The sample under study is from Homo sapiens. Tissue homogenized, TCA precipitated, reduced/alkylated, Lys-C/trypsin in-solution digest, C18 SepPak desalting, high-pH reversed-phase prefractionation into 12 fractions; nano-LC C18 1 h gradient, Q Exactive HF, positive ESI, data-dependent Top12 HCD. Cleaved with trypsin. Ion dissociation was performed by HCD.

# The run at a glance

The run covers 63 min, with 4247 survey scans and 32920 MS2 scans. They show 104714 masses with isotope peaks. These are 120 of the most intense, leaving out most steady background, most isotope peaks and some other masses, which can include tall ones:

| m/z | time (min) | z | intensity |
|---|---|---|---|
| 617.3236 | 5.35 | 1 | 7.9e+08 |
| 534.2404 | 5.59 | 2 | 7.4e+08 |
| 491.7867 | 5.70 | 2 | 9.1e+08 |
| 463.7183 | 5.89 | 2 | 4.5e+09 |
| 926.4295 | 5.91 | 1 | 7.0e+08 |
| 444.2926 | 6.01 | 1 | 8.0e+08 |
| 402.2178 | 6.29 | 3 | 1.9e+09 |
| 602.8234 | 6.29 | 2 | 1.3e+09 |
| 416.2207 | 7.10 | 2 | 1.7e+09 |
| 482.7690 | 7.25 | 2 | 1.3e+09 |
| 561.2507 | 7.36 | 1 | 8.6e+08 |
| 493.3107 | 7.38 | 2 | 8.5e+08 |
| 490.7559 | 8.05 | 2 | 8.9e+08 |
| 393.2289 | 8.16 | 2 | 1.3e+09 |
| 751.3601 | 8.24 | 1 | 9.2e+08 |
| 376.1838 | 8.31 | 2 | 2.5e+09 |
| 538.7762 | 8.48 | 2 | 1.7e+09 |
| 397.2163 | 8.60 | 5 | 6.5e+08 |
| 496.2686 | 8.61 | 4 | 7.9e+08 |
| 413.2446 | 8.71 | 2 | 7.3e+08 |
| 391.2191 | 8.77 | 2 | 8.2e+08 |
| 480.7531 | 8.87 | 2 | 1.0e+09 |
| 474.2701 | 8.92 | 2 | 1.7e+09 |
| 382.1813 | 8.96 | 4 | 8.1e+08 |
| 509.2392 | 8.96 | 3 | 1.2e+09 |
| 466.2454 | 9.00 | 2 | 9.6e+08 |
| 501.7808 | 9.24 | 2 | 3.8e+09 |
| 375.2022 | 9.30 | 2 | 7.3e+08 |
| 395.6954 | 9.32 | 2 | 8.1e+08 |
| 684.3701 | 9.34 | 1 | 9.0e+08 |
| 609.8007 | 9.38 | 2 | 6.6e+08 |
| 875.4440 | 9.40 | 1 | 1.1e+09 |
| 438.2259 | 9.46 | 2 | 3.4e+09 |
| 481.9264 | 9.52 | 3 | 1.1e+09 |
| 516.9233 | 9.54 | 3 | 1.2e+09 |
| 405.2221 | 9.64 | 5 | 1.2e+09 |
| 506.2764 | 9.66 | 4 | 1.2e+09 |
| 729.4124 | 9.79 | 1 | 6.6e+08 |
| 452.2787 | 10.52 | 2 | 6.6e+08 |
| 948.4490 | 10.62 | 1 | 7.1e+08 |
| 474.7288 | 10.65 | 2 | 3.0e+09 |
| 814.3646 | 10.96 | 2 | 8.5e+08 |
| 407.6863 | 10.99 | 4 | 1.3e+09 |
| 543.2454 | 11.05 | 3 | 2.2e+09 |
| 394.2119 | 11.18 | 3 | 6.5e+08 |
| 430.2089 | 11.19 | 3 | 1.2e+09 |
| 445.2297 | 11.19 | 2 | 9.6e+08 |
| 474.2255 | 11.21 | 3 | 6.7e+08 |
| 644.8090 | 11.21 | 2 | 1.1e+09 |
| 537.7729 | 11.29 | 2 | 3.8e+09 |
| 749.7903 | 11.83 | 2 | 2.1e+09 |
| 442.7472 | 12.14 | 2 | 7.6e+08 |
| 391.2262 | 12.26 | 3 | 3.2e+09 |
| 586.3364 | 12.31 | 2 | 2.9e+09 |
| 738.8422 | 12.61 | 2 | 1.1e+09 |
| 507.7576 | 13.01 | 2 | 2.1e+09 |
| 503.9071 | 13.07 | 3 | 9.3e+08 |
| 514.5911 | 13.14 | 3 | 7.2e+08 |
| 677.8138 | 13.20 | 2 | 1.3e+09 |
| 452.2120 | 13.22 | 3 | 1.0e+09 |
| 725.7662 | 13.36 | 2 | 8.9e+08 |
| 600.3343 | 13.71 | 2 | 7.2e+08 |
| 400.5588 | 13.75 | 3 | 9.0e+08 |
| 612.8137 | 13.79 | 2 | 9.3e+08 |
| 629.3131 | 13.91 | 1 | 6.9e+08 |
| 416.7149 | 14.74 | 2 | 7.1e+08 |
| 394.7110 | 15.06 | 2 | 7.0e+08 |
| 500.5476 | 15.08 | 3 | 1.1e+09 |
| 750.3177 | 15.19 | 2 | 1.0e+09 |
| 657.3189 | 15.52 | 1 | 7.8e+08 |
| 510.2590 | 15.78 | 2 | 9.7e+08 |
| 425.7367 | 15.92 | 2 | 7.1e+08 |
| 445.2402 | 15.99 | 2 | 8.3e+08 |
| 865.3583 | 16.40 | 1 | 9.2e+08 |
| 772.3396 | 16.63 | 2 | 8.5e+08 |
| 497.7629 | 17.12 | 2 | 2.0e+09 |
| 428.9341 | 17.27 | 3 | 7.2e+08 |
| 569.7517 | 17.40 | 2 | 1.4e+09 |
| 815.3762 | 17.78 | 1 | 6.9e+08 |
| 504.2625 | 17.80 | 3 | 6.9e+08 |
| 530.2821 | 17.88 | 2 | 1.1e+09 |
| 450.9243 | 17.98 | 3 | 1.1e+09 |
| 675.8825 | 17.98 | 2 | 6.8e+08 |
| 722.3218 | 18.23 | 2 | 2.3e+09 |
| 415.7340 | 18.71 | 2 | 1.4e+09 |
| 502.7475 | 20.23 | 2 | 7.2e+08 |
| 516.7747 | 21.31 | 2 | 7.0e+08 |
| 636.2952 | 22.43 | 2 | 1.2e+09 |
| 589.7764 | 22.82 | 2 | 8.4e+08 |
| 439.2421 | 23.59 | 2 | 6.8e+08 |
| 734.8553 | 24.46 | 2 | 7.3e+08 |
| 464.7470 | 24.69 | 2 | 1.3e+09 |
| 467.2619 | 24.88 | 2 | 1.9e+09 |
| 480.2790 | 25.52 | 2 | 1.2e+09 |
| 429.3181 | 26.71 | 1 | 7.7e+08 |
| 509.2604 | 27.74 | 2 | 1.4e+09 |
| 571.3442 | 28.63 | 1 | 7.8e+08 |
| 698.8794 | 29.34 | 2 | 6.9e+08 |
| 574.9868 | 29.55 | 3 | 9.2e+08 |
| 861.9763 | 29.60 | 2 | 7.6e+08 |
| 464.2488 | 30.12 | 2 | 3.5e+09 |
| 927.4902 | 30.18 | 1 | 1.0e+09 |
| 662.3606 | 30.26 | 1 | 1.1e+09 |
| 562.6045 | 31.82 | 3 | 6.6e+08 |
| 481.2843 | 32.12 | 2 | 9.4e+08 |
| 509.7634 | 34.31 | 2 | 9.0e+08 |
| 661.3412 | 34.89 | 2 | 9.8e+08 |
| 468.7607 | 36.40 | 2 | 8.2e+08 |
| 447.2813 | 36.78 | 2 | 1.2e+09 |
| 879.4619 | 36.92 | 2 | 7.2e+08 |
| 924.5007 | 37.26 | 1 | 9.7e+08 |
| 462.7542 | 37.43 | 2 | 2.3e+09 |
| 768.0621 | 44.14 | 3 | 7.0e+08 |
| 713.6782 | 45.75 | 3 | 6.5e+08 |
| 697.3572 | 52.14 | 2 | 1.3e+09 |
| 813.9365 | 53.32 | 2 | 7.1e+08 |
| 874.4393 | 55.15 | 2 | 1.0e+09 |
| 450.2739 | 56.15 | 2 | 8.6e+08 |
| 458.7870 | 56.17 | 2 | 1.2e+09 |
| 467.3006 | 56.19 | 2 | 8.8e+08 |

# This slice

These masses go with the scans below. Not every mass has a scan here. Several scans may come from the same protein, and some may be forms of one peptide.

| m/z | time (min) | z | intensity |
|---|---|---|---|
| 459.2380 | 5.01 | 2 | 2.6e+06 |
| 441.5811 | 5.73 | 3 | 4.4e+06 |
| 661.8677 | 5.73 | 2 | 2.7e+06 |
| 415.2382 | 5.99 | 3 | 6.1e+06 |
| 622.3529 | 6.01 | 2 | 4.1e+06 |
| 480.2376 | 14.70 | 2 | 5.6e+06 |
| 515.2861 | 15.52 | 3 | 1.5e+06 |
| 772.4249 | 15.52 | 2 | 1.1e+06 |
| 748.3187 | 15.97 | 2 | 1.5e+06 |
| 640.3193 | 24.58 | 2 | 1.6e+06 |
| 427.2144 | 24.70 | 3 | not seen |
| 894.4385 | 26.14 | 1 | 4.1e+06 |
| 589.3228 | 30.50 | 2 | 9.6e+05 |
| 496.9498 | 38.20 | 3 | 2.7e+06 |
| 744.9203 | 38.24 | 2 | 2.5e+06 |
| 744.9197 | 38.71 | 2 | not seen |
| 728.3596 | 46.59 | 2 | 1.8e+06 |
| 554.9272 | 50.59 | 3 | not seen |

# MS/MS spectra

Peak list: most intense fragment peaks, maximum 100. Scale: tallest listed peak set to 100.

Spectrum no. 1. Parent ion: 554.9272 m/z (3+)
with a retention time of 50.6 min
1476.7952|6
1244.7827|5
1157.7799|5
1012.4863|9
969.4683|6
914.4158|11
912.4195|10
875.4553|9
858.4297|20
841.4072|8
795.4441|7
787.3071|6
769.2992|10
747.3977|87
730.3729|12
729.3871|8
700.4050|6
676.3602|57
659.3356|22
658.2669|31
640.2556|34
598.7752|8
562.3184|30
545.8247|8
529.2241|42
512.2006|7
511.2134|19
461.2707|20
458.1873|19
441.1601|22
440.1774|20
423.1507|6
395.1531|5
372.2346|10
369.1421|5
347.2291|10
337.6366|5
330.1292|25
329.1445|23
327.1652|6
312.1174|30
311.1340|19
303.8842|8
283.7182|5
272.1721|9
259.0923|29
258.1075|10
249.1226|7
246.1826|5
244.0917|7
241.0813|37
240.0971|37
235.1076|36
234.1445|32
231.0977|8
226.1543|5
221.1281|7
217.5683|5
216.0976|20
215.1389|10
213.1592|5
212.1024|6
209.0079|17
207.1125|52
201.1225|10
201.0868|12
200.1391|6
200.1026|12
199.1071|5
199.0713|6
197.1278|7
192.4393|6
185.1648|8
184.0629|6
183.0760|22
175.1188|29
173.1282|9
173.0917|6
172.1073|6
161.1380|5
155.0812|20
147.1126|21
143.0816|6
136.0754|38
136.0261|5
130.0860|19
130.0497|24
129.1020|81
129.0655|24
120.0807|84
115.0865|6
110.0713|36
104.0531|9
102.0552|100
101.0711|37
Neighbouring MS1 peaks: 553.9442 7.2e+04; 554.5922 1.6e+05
Peak identities: -
Peptide candidates: no reliable match

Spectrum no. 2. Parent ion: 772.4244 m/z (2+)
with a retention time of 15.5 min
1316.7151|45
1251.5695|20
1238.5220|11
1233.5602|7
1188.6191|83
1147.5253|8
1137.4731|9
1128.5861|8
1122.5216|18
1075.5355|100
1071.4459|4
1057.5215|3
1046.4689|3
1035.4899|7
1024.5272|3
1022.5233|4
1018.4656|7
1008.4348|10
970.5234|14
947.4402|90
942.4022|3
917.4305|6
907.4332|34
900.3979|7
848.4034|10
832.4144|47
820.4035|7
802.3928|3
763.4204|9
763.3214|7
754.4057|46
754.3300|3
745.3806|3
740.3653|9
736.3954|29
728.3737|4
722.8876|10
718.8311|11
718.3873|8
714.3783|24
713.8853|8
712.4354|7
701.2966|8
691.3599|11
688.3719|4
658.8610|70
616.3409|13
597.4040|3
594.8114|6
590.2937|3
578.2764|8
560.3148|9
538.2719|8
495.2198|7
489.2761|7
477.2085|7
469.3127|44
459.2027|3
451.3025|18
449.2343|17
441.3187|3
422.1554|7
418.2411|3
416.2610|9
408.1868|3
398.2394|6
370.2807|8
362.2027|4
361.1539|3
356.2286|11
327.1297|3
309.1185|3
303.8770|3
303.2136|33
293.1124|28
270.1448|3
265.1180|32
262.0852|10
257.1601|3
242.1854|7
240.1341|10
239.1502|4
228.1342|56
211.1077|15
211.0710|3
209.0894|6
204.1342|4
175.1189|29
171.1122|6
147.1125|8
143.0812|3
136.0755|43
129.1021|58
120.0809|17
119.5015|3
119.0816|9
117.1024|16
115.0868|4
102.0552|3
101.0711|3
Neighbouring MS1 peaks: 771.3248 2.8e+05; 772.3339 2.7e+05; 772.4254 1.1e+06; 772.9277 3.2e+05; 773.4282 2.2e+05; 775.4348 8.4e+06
Peak identities:
mz,ion
175.12,y1+ +R
416.26,y3+ +LQ
616.34,y5+ +AE
745.38,y6+ +E
832.41,y7+ +S
947.44,y8+ +D
1075.54,y9+ +K
538.27,y9++
1188.62,y10+ +L
594.81,y10++
1316.72,y11+ +K
658.86,y11++
722.89,y12++ +Q
228.13,b2+ +VQ
356.23,b3+ +K
469.31,b4+ +L
597.40,b5+ +K
712.44,b6+ +D
1128.59,b10+
1057.52,y9-H2O+
713.89,y12-H2O++
714.38,y12-NH3++
211.11,b2-NH3+
451.30,b4-H2O+
441.32,a4+
763.42,parent-H2O++
242.19,KL internal
257.16,QK internal
370.28,KLK internal
101.07,immonium Q
102.06,immonium E
Peptide candidates:
1. VQKLKDSEAELQR | 0.99
Probable co-eluting peptide: YEESQSELESSQK (2+, m/z 772.34): y1+ 147.11, b2+ 293.11, y3+ 362.20, b3+ 422.16, y4+ 449.23, y5+ 578.28, y6+ 691.36, y7+ 820.40, y8+ 907.43, y9+ 1035.49, y10+ 1122.52, y11+ 1251.57

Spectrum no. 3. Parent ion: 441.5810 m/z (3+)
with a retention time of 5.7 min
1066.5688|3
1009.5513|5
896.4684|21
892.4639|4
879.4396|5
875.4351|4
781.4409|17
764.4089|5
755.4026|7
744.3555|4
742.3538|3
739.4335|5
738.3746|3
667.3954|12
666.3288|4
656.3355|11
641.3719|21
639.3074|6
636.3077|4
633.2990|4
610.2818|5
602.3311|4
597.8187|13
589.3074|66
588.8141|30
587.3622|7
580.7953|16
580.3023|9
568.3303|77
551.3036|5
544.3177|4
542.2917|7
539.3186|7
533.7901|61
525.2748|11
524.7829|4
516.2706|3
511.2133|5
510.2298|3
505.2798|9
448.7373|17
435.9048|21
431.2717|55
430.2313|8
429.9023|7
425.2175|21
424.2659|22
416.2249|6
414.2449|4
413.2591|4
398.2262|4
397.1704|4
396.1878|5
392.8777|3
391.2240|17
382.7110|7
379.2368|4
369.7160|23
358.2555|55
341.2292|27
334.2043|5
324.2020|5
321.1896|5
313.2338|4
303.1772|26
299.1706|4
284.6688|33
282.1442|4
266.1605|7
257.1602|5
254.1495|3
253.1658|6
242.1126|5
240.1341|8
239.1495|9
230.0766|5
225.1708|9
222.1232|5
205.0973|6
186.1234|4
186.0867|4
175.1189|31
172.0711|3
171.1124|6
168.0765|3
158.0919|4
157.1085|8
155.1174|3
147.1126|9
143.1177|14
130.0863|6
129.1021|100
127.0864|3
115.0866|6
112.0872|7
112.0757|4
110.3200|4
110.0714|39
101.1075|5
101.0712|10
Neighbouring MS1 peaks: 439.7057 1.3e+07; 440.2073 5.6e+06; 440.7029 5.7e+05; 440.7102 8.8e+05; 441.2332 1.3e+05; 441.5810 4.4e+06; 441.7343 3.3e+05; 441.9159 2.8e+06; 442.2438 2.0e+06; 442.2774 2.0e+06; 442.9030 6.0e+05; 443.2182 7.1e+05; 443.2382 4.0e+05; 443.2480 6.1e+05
Peak identities:
mz,ion
175.12,y1+ +R
303.18,y2+ +Q
431.27,y3+ +K
568.33,y4+ +H
284.67,y4++
667.40,y5+ +V
334.20,y5++
781.44,y6+ +N
391.22,y6++
896.47,y7+ +D
448.74,y7++
1009.55,y8+ +L
505.28,y8++
1066.57,y9+ +G
533.79,y9++
597.82,y10++ +Q
257.16,b2+ +KQ
542.29,b5+ +GLD
656.34,b6+ +N
755.40,b7+ +V
892.46,b8+ +H
157.11,y1-H2O+
158.09,y1-NH3+
413.26,y3-H2O+
414.24,y3-NH3+
551.30,y4-NH3+
764.41,y6-NH3+
382.71,y6-NH3++
879.44,y7-NH3+
524.78,y9-H2O++
588.81,y10-H2O++
589.31,y10-NH3++
239.15,b2-H2O+
240.13,b2-NH3+
639.31,b6-NH3+
738.37,b7-NH3+
875.44,b8-NH3+
101.11,a1+
435.90,parent-NH3+++
143.12,GL-CO internal
171.11,GL internal
186.09,QG internal
230.08,DN internal
266.16,HK internal
299.17,QGL internal
101.07,immonium Q
110.07,immonium H
112.09,immonium R-NH3
Peptide candidates:
1. KQGLDNVHKQR | 0.99

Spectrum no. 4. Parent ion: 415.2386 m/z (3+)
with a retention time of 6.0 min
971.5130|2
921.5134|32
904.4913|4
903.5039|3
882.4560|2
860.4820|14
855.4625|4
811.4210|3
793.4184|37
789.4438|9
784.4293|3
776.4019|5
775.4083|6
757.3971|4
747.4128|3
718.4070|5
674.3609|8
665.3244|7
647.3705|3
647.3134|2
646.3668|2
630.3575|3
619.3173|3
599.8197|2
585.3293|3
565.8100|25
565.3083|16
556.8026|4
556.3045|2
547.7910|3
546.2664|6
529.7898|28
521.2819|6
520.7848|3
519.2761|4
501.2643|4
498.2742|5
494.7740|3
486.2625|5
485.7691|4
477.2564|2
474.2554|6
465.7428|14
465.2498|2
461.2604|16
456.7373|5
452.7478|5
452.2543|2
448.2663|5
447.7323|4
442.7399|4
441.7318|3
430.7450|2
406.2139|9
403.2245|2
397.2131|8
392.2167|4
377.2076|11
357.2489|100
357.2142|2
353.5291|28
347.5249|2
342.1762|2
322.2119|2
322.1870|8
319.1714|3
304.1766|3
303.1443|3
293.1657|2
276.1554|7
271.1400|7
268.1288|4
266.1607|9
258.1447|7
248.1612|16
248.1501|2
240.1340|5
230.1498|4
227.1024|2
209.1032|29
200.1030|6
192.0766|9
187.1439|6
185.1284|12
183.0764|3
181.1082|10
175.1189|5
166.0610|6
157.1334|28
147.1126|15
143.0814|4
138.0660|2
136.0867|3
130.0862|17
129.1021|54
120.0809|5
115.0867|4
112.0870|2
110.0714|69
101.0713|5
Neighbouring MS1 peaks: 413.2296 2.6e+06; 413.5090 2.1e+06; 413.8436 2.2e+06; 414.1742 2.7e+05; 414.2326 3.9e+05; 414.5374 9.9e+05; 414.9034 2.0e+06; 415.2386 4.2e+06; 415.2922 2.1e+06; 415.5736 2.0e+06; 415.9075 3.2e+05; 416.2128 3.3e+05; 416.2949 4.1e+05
Peak identities:
mz,ion
147.11,y1+ +K
276.16,y2+ +E
519.28,y4+ +KD
647.37,y5+ +K
718.41,y6+ +A
789.44,y7+ +A
860.48,y8+ +A
430.75,y8++
494.77,y9++ +Q
565.81,y11++ +AA
185.13,b2+ +IA
129.10,y1-H2O+
130.09,y1-NH3+
258.14,y2-H2O+
501.26,y4-H2O+
971.51,y9-NH3+
485.77,y9-H2O++
486.26,y9-NH3++
521.28,y10-H2O++
556.80,y11-H2O++
157.13,a2+
101.07,immonium Q
Peptide candidates:
1. IAAQAAAKKDEK | 0.99
Probable co-eluting peptide: LAHKYRPETK (3+, m/z 414.90): y2+ 248.16, b3+ 322.19, y4+ 474.26, y5+ 630.36, y6+ 793.42, y7+ 921.51

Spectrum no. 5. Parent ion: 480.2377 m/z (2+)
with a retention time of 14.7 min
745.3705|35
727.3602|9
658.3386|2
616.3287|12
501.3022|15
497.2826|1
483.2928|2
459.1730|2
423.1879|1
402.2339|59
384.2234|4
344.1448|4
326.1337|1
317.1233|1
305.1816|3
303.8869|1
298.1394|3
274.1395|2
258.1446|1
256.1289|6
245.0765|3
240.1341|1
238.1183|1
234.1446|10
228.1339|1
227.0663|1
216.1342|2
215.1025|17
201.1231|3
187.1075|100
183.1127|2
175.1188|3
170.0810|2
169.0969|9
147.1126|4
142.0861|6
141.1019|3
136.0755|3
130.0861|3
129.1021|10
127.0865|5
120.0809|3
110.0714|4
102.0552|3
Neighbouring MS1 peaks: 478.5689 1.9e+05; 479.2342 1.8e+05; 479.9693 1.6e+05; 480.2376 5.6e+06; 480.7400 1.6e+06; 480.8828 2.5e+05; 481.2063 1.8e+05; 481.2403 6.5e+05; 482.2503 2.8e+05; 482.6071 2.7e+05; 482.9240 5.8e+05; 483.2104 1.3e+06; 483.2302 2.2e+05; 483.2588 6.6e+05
Peak identities:
mz,ion
147.11,y1+ +K
234.14,y2+ +S
305.18,y3+ +A
402.23,y4+ +P
501.30,y5+ +V
616.33,y6+ +D
745.37,y7+ +E
215.10,b2+ +DV
344.14,b3+ +E
459.17,b4+ +D
129.10,y1-H2O+
130.09,y1-NH3+
216.13,y2-H2O+
384.22,y4-H2O+
483.29,y5-H2O+
727.36,y7-H2O+
326.13,b3-H2O+
187.11,a2+
141.10,PA-CO internal
169.10,PA internal
227.07,ED-H2O internal
238.12,PAS-H2O internal
245.08,ED internal
256.13,PAS internal
102.06,immonium E
Peptide candidates:
1. DVEDVPASK | 0.99

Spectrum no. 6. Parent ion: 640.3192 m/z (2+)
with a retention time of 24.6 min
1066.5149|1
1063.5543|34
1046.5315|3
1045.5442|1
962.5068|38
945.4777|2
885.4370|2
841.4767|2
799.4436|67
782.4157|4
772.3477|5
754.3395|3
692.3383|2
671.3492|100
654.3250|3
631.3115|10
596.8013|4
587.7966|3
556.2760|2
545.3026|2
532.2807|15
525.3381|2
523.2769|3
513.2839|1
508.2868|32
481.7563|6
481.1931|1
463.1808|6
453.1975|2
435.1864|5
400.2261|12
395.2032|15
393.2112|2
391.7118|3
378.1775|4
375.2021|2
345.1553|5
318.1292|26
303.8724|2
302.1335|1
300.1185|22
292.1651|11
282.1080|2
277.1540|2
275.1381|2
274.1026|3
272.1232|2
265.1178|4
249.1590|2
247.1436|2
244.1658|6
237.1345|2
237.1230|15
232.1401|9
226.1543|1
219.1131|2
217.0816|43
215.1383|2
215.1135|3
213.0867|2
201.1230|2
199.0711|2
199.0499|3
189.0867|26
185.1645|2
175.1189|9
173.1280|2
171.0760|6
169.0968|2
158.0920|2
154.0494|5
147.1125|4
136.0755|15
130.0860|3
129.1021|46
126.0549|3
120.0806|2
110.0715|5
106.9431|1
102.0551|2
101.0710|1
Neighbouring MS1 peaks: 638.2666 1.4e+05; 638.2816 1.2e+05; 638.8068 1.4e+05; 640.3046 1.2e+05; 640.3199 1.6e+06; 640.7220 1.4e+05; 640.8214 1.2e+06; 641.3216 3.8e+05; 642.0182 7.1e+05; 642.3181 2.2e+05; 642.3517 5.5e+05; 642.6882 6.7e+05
Peak identities:
mz,ion
175.12,y1+ +R
232.14,y2+ +G
395.20,y3+ +Y
508.29,y4+ +L
671.35,y5+ +Y
799.44,y6+ +K
400.23,y6++
962.51,y7+ +Y
481.76,y7++
1063.55,y8+ +T
532.28,y8++
596.80,y9++ +E
217.08,b2+ +SE
318.13,b3+ +T
481.19,b4+ +Y
772.35,b6+ +KY
885.44,b7+ +L
158.09,y1-NH3+
215.11,y2-NH3+
378.18,y3-NH3+
654.33,y5-NH3+
782.42,y6-NH3+
391.71,y6-NH3++
945.48,y7-NH3+
1045.54,y8-H2O+
1046.53,y8-NH3+
523.28,y8-H2O++
587.80,y9-H2O++
199.07,b2-H2O+
300.12,b3-H2O+
463.18,b4-H2O+
754.34,b6-H2O+
189.09,a2+
453.20,a4+
631.31,parent-H2O++
237.12,TY-CO internal
249.16,YL-CO internal
265.12,TY internal
277.15,YL internal
292.17,YK internal
375.20,TYK-H2O internal
393.21,TYK internal
556.28,TYKY internal
102.06,immonium E
136.08,immonium Y
Peptide candidates:
1. SETYKYLYGR | 0.99

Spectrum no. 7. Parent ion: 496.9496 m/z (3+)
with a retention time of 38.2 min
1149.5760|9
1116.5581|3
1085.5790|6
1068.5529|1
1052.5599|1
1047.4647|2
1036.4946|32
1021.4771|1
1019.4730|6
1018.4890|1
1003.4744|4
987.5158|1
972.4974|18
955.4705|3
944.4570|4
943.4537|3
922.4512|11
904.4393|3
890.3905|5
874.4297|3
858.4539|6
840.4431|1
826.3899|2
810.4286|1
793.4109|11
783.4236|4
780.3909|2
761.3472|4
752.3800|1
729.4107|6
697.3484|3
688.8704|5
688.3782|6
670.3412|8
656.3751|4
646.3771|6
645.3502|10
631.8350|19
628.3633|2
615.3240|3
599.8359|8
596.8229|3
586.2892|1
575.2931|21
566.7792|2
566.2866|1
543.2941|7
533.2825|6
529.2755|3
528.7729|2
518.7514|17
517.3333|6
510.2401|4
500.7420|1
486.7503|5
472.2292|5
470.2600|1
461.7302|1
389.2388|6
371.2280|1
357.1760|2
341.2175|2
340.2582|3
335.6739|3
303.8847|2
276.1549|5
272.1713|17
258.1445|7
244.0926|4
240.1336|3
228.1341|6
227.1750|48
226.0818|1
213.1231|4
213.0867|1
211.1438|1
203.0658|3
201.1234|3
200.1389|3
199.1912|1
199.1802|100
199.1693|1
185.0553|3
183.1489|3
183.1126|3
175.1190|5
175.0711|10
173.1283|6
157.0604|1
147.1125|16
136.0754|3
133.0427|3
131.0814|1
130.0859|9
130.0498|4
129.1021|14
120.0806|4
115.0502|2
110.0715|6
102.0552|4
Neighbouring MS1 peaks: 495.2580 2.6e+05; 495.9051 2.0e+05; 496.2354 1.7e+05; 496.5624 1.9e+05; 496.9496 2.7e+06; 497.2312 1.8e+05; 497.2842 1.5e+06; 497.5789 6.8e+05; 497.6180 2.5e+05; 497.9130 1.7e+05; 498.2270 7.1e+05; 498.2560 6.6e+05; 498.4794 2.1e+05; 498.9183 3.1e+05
Peak identities:
mz,ion
147.11,y1+ +K
276.15,y2+ +E
389.24,y3+ +L
517.33,y4+ +K
646.38,y5+ +E
793.41,y6+ +M[+15.9949]
922.45,y7+ +E
461.73,y7++
1036.49,y8+ +N
518.75,y8++
1149.58,y9+ +L
575.29,y9++
631.84,y10++ +L
688.38,y11++ +L
227.18,b2+ +IL
340.26,b3+ +L
972.50,b8+
129.10,y1-H2O+
130.09,y1-NH3+
258.14,y2-H2O+
371.23,y3-H2O+
628.36,y5-H2O+
729.41,y6-CH4SO+
858.45,y7-CH4SO+
904.44,y7-H2O+
1018.49,y8-H2O+
1019.47,y8-NH3+
486.75,y8-CH4SO++
510.24,y8-NH3++
1085.58,y9-CH4SO+
543.29,y9-CH4SO++
566.29,y9-H2O++
566.78,y9-NH3++
599.84,y10-CH4SO++
656.38,y11-CH4SO++
955.47,b8-NH3+
199.18,a2+
200.14,LN-CO internal
226.08,NE-H2O internal
228.13,LN internal
244.09,NE internal
341.22,LLN internal
357.18,LNE internal
470.26,LLNE internal
102.06,immonium E
Peptide candidates:
1. ILLLNEM[+15.9949]EKLEK | 0.99

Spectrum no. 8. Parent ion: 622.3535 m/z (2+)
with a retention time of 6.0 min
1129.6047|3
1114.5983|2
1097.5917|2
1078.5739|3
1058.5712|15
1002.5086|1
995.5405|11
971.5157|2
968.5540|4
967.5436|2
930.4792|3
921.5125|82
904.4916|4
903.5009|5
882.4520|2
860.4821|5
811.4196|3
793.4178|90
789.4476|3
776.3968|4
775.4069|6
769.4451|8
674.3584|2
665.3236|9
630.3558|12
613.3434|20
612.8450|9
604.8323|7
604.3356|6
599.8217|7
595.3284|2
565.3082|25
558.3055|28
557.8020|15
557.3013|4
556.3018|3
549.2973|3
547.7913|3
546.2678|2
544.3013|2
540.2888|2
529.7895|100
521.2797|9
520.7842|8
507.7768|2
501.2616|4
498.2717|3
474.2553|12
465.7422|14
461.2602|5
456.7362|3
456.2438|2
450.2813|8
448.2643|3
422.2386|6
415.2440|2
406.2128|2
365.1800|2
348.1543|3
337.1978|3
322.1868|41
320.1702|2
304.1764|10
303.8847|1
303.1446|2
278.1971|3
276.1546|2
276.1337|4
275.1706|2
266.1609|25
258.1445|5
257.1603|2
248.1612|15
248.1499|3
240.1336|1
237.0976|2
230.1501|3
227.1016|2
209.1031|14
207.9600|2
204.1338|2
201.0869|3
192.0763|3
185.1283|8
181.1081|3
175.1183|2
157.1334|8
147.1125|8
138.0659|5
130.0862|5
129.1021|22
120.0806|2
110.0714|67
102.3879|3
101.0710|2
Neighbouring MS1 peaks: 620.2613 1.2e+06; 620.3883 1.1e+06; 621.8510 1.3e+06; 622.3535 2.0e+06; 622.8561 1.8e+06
Peak identities:
mz,ion
147.11,y1+ +K
248.16,y2+ +T
474.26,y4+ +PE
630.36,y5+ +R
793.42,y6+ +Y
921.51,y7+ +K
461.26,y7++
1058.57,y8+ +H
529.79,y8++
1129.60,y9+ +A
565.31,y9++
185.13,b2+ +LA
322.19,b3+ +H
450.28,b4+ +K
613.34,b5+ +Y
769.45,b6+ +R
995.54,b8+ +PE
498.27,b8++
129.10,y1-H2O+
130.09,y1-NH3+
230.15,y2-H2O+
456.24,y4-H2O+
775.41,y6-H2O+
776.40,y6-NH3+
903.50,y7-H2O+
904.49,y7-NH3+
520.78,y8-H2O++
521.28,y8-NH3++
556.30,y9-H2O++
304.18,b3-H2O+
595.33,b5-H2O+
1078.57,b9-H2O+
540.29,b9-NH3++
157.13,a2+
967.54,a8+
612.85,parent-H2O++
181.11,AH-CO internal
209.10,AH internal
227.10,PE internal
266.16,HK internal
320.17,YR internal
337.20,AHK internal
448.26,KYR internal
546.27,YRPE internal
110.07,immonium H
968.55,a8+ isotope
Peptide candidates:
1. LAHKYRPETK isolated at M+1 | 0.90

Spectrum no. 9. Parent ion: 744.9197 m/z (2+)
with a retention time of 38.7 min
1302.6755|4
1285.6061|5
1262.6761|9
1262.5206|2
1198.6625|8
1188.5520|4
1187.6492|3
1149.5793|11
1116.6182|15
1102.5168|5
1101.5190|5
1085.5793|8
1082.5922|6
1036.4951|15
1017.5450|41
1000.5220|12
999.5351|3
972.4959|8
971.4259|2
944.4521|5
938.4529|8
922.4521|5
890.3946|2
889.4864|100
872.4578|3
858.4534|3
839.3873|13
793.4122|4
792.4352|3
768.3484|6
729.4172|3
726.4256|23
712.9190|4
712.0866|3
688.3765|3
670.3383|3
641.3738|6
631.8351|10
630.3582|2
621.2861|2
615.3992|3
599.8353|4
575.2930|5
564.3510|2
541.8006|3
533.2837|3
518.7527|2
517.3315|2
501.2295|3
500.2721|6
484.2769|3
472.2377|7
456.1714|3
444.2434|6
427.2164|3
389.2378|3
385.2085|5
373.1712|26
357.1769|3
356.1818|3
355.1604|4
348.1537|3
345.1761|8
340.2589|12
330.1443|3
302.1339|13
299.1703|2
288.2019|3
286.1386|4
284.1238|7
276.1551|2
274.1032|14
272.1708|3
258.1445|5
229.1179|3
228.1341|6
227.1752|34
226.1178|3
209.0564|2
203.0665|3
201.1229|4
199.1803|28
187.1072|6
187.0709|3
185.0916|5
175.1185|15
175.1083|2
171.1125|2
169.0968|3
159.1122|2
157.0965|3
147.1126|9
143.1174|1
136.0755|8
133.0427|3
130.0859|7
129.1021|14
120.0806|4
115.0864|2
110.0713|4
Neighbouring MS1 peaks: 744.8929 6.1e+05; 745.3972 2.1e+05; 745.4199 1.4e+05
The same neutral mass as scan 7, in a different charge state. Recurring here: that scan's y6+, y7+, y8+, y8++, y9+, y9++, y10++ and y11++.
Peak identities:
mz,ion
147.11,y1+ +K
276.16,y2+ +E
389.24,y3+ +L
517.33,y4+ +K
793.41,y6+ +M[+15.9949]E
922.45,y7+ +E
1036.50,y8+ +N
518.75,y8++
1149.58,y9+ +L
575.29,y9++
631.84,y10++ +L
688.38,y11++ +L
227.18,b2+ +IL
340.26,b3+ +L
972.50,b8+
129.10,y1-H2O+
130.09,y1-NH3+
258.14,y2-H2O+
729.42,y6-CH4SO+
858.45,y7-CH4SO+
1085.58,y9-CH4SO+
1198.66,y10-CH4SO+
599.84,y10-CH4SO++
1082.59,b9-H2O+
541.80,b9-H2O++
199.18,a2+
712.92,parent-CH4SO++
357.18,LNE internal
500.27,EKLE internal
Peptide candidates:
1. ILLLNEM[+15.9949]EKLEK | 0.99
Probable co-eluting peptide: VSDAVQPNNYLIR (2+, m/z 744.89): y1+ 175.12, b2+ 187.11, y2+ 288.20, b3+ 302.13, b4+ 373.17, b5+ 472.24, y4+ 564.35, y6+ 792.44, y7+ 889.49, y8+ 1017.55, y9+ 1116.62, y10+ 1187.65, y11+ 1302.68

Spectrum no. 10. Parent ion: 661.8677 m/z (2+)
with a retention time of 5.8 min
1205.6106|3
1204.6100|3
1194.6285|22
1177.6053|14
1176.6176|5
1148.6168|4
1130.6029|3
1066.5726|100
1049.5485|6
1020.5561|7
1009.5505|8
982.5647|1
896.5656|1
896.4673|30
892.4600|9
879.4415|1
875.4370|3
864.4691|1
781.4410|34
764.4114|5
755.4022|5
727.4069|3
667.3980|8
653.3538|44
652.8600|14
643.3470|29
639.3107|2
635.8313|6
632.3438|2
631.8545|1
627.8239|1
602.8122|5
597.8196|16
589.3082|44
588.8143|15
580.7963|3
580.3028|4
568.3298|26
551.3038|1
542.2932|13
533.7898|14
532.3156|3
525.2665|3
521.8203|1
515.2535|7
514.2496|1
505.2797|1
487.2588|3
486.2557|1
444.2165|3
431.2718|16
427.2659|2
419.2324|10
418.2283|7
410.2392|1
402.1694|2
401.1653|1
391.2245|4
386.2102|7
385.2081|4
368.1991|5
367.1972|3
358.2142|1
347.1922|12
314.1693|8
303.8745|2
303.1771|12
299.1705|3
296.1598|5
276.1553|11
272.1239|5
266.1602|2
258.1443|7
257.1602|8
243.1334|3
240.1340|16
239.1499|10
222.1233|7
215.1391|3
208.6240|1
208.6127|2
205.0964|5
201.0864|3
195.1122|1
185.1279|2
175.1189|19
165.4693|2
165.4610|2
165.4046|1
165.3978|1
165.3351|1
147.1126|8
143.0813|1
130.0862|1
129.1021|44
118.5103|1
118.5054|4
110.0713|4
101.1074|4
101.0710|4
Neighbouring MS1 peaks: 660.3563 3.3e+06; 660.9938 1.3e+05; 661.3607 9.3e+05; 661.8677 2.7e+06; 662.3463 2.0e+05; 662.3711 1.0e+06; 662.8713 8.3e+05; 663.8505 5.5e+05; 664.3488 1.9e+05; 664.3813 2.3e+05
Same neutral mass as scan 3, in a different charge state and at about the same time. Shared peaks include that scan's y6+, y6++, y7+, y8+, y8++, y9+, y9++ and y10++.
Peak identities:
mz,ion
175.12,y1+ +R
303.18,y2+ +Q
431.27,y3+ +K
568.33,y4+ +H
667.40,y5+ +V
781.44,y6+ +N
391.22,y6++
896.47,y7+ +D
1009.55,y8+ +L
505.28,y8++
1066.57,y9+ +G
533.79,y9++
1194.63,y10+ +Q
597.82,y10++
257.16,b2+ +KQ
427.27,b4+ +GL
542.29,b5+ +D
755.40,b7+ +NV
892.46,b8+ +H
1020.56,b9+ +K
1148.62,b10+ +Q
551.30,y4-NH3+
764.41,y6-NH3+
879.44,y7-NH3+
1049.55,y9-NH3+
1176.62,y10-H2O+
1177.61,y10-NH3+
588.81,y10-H2O++
589.31,y10-NH3++
239.15,b2-H2O+
240.13,b2-NH3+
410.24,b4-NH3+
525.27,b5-NH3+
639.31,b6-NH3+
875.44,b8-NH3+
1130.60,b10-H2O+
101.11,a1+
727.41,a7+
864.47,a8+
652.86,parent-H2O++
653.35,parent-NH3++
266.16,HK internal
299.17,QGL internal
101.07,immonium Q
110.07,immonium H
Peptide candidates:
1. KQGLDNVHKQR | 0.99

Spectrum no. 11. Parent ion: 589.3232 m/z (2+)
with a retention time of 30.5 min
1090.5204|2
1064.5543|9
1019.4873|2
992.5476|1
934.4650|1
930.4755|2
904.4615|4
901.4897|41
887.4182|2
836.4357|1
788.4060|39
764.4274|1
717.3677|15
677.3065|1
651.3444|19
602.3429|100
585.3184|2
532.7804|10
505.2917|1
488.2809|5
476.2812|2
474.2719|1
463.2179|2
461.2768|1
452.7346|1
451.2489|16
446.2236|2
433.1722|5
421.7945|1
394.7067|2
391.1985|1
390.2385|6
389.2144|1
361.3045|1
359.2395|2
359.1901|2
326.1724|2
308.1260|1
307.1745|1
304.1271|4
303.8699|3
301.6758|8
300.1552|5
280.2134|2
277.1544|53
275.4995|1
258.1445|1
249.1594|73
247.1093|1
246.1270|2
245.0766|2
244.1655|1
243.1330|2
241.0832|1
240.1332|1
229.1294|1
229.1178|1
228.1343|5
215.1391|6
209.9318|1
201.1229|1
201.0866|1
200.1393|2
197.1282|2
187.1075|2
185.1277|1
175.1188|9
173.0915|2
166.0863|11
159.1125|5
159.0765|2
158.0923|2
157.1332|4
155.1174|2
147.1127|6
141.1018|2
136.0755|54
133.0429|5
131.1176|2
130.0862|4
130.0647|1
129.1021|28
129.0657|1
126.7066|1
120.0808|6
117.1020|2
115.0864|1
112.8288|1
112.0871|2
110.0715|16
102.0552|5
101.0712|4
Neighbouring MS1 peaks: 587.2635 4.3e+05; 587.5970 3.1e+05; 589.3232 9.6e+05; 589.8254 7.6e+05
Peak identities:
mz,ion
175.12,y1+ +R
505.29,y4+ +MKA
602.34,y5+ +P
301.68,y5++
717.37,y6+ +D
359.19,y6++
788.41,y7+ +A
394.71,y7++
901.49,y8+ +L
451.25,y8++
1064.55,y9+ +Y
532.78,y9++
277.15,b2+ +LY
390.24,b3+ +L
461.28,b4+ +A
158.09,y1-NH3+
229.13,y2-NH3+
585.32,y5-NH3+
249.16,a2+
157.13,LA-CO internal
185.13,LA internal
200.14,KA internal
300.16,LAD internal
463.22,YLAD internal
112.09,immonium R-NH3
136.08,immonium Y
Peptide candidates:
1. LYLADPMKAR | 0.99

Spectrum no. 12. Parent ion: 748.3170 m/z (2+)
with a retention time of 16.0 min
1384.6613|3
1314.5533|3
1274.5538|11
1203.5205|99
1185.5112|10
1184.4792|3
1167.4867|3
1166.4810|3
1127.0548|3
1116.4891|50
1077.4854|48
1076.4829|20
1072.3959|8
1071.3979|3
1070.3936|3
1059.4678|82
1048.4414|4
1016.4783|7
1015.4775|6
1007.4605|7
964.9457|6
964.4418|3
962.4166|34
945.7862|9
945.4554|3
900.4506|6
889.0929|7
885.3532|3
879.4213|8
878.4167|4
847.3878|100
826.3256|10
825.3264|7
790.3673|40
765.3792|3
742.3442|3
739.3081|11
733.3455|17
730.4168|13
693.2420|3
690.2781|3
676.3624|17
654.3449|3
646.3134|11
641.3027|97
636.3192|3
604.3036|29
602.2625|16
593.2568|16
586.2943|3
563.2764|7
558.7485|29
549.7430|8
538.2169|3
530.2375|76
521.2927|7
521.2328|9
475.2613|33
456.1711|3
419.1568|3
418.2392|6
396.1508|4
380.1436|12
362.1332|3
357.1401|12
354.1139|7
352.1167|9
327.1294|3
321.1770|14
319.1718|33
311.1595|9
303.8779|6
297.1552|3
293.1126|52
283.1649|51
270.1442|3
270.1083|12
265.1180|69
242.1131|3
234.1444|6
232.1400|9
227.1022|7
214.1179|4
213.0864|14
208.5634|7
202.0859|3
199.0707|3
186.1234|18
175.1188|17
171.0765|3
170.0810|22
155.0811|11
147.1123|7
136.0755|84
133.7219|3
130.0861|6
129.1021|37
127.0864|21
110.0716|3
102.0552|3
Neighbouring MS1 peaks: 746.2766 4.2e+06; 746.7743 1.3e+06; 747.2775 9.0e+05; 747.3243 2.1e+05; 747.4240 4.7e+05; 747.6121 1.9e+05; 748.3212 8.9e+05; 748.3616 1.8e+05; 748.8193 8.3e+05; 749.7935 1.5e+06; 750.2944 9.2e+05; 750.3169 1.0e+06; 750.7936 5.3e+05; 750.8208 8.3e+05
Peak identities:
mz,ion
175.12,y1+ +R
232.14,y2+ +G
319.17,y3+ +S
418.24,y4+ +V
475.26,y5+ +G
604.30,y6+ +E
733.35,y7+ +E
790.37,y8+ +G
847.39,y9+ +G
962.42,y10+ +D
1059.47,y11+ +P
530.24,y11++
1116.49,y12+ +G
558.75,y12++
1203.52,y13+ +S
602.26,y13++
293.11,b2+ +YE
380.14,b3+ +S
586.29,y6-H2O+
521.23,y11-H2O++
549.74,y12-H2O++
1185.51,y13-H2O+
593.26,y13-H2O++
1314.55,y14-H2O+
362.13,b3-H2O+
419.16,b4-H2O+
265.12,a2+
739.31,parent-H2O++
127.09,GP-CO internal
155.08,GP internal
213.09,PD internal
242.11,SGP internal
270.11,GPD internal
327.13,GPDG internal
357.14,SGPD internal
456.17,PDGGE internal
102.06,immonium E
136.08,immonium Y
Peptide candidates:
1. YESGPDGGEEGVSGR | 0.99

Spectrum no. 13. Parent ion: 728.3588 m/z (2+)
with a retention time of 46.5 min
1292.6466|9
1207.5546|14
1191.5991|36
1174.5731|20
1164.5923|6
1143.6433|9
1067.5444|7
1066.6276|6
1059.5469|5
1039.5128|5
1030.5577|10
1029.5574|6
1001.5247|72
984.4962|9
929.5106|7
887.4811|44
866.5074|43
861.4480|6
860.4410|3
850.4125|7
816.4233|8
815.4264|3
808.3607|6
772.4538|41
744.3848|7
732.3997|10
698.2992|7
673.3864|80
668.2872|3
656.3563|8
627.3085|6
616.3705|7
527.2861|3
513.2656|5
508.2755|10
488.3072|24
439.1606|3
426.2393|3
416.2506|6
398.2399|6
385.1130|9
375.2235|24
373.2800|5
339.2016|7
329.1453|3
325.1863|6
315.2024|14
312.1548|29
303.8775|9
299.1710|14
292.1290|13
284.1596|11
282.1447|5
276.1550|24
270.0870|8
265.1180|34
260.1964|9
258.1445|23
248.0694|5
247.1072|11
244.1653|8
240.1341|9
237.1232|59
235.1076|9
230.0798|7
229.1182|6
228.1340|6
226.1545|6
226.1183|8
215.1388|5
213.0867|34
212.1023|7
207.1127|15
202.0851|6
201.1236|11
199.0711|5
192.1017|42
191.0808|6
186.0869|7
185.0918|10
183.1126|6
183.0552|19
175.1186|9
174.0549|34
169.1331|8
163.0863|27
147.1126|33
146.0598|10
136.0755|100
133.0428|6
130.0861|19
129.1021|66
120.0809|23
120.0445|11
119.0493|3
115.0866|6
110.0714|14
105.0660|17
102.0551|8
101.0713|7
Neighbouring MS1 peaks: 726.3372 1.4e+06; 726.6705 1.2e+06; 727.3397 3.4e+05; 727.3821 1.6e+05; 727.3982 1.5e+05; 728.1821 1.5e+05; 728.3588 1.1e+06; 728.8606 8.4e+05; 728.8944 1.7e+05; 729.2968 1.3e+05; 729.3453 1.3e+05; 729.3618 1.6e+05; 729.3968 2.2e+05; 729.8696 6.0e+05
Peak identities:
mz,ion
147.11,y1+ +K
276.16,y2+ +E
375.22,y3+ +V
488.31,y4+ +L
616.37,y5+ +Q
673.39,y6+ +G
772.45,y7+ +V
887.48,y8+ +D
1001.52,y9+ +N
1191.60,y10+ +W[+3.9949]
1292.65,y11+ +T
265.12,b2+ +YT
129.10,y1-H2O+
130.09,y1-NH3+
258.14,y2-H2O+
656.36,y6-NH3+
984.50,y9-NH3+
1174.57,y10-NH3+
247.11,b2-H2O+
237.12,a2+
186.09,GQ internal
201.12,VE-CO internal
229.12,VE internal
292.13,TW[+3.9949] internal
299.17,GQL internal
329.15,NDV internal
398.24,VGQL internal
101.07,immonium Q
102.06,immonium E
136.08,immonium Y
Peptide candidates:
1. YTW[+3.9949]NDVGQLVEK | 0.90

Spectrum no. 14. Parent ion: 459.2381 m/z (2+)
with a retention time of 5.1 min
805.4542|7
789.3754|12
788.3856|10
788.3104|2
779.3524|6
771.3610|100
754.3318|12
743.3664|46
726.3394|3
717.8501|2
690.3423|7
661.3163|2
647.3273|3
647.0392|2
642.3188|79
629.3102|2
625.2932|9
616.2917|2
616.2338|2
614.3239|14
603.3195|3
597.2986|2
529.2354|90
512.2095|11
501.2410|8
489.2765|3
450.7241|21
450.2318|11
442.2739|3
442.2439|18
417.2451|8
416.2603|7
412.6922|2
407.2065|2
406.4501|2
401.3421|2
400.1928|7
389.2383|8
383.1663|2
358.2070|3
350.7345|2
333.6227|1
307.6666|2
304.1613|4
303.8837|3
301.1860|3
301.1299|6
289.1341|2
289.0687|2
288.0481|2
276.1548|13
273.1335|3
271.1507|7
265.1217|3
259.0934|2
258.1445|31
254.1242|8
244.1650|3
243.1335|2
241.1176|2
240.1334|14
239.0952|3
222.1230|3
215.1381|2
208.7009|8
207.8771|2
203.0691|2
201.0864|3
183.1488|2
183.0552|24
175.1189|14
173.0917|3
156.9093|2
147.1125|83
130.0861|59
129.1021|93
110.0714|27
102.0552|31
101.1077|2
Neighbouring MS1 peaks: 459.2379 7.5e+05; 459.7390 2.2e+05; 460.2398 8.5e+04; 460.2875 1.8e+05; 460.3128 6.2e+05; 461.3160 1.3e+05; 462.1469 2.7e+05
Peak identities:
mz,ion
147.11,y1+ +K
276.15,y2+ +E
389.24,y3+ +L
647.33,y5+ +EE
271.15,b2+ +NR
400.19,b3+ +E
529.24,b4+ +E
265.12,b4++
642.32,b5+ +L
771.36,b6+ +E
129.10,y1-H2O+
130.09,y1-NH3+
258.14,y2-H2O+
629.31,y5-H2O+
254.12,b2-NH3+
383.17,b3-NH3+
512.21,b4-NH3+
625.29,b5-NH3+
754.33,b6-NH3+
501.24,a4+
614.32,a5+
743.37,a6+
450.23,parent-H2O++
450.72,parent-NH3++
215.14,EL-CO internal
243.13,EL internal
259.09,EE internal
101.11,immonium K
102.06,immonium E
Peptide candidates:
1. NREELEK | 0.98

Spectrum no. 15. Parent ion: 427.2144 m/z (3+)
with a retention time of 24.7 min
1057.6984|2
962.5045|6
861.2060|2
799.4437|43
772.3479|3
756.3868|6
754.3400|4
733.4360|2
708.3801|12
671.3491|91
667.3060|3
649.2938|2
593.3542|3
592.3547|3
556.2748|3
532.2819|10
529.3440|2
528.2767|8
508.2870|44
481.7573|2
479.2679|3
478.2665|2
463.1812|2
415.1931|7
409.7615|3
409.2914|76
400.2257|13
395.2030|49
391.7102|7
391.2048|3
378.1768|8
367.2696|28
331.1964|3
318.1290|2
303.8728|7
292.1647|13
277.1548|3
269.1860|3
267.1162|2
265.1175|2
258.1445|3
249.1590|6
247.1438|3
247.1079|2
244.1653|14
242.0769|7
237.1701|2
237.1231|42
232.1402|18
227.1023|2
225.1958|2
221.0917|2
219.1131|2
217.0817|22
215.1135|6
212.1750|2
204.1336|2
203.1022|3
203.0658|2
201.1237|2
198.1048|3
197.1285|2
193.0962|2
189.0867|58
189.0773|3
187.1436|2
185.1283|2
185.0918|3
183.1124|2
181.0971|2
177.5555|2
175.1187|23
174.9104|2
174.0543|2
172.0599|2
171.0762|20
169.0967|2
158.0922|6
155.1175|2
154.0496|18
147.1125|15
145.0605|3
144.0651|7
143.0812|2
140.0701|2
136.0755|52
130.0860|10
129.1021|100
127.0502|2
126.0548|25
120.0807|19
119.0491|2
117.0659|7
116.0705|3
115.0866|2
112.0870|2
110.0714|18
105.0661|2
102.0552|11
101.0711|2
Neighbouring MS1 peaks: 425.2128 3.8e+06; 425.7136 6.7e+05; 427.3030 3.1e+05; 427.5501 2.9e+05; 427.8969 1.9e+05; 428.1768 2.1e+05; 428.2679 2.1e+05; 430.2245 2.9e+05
The same neutral mass as scan 6, at another charge and at about the same time. Shared peaks include scan 6's y3+, y4+, y5+, y6+, y6++, y7+, y7++ and y8++.
Peak identities:
mz,ion
175.12,y1+ +R
232.14,y2+ +G
395.20,y3+ +Y
198.10,y3++
508.29,y4+ +L
671.35,y5+ +Y
799.44,y6+ +K
400.23,y6++
962.50,y7+ +Y
481.76,y7++
532.28,y8++ +T
217.08,b2+ +SE
318.13,b3+ +T
772.35,b6+ +YKY
158.09,y1-NH3+
215.11,y2-NH3+
378.18,y3-NH3+
391.71,y6-NH3++
463.18,b4-H2O+
754.34,b6-H2O+
189.09,a2+
193.10,YG-CO internal
221.09,YG internal
237.12,TY-CO internal
247.11,TY-H2O internal
249.16,YL-CO internal
265.12,TY internal
277.15,YL internal
292.16,YK internal
556.27,TYKY internal
102.06,immonium E
112.09,immonium R-NH3
136.08,immonium Y
Peptide candidates:
1. SETYKYLYGR | 0.99

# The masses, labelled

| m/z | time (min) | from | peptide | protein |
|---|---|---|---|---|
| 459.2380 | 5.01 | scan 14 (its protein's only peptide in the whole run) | NREELEK | INMT (rests on one peptide) |
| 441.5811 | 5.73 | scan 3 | KQGLDNVHKQR | KLC1 |
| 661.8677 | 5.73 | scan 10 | KQGLDNVHKQR | KLC1 |
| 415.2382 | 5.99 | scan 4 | IAAQAAAKKDEK | TRDN |
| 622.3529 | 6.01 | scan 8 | LAHKYRPETK isolated at M+1 | RPL7A |
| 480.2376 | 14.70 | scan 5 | DVEDVPASK | TRDN |
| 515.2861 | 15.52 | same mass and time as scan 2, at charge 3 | VQKLKDSEAELQR | SEPTIN7 |
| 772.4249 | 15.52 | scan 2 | VQKLKDSEAELQR | SEPTIN7 |
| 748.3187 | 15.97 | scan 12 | YESGPDGGEEGVSGR | a variant or close relative of KLC1 |
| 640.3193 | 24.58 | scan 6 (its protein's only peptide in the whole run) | SETYKYLYGR | RSU1 (rests on one peptide) |
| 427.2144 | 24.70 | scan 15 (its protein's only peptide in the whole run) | SETYKYLYGR | RSU1 (rests on one peptide) |
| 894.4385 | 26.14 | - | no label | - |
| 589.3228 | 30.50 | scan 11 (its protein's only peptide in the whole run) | LYLADPMKAR | SRP9 (rests on one peptide) |
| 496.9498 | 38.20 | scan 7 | ILLLNEM[+15.9949]EKLEK | AGL |
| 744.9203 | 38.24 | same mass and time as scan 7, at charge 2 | ILLLNEM[+15.9949]EKLEK | AGL |
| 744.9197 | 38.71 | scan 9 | ILLLNEM[+15.9949]EKLEK | AGL |
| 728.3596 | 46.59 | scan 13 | YTW[+3.9949]NDVGQLVEK | AGL |
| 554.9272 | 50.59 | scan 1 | no label | - |

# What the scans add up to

- Scans 3, 10 and 12: 2 peptides of Kinesin light chain 1 (KLC1, Q07866) or of its close relatives.
- Scans 4 and 5: 2 peptides of Triadin (TRDN, Q13061). These scans cover residues 365-376 and 660-668 of its 729 residues.
- Scans 7, 9 and 13: 2 peptides of Glycogen debranching enzyme (AGL, P35573). These scans cover residues 9-20 and 192-203 of its 1532 residues.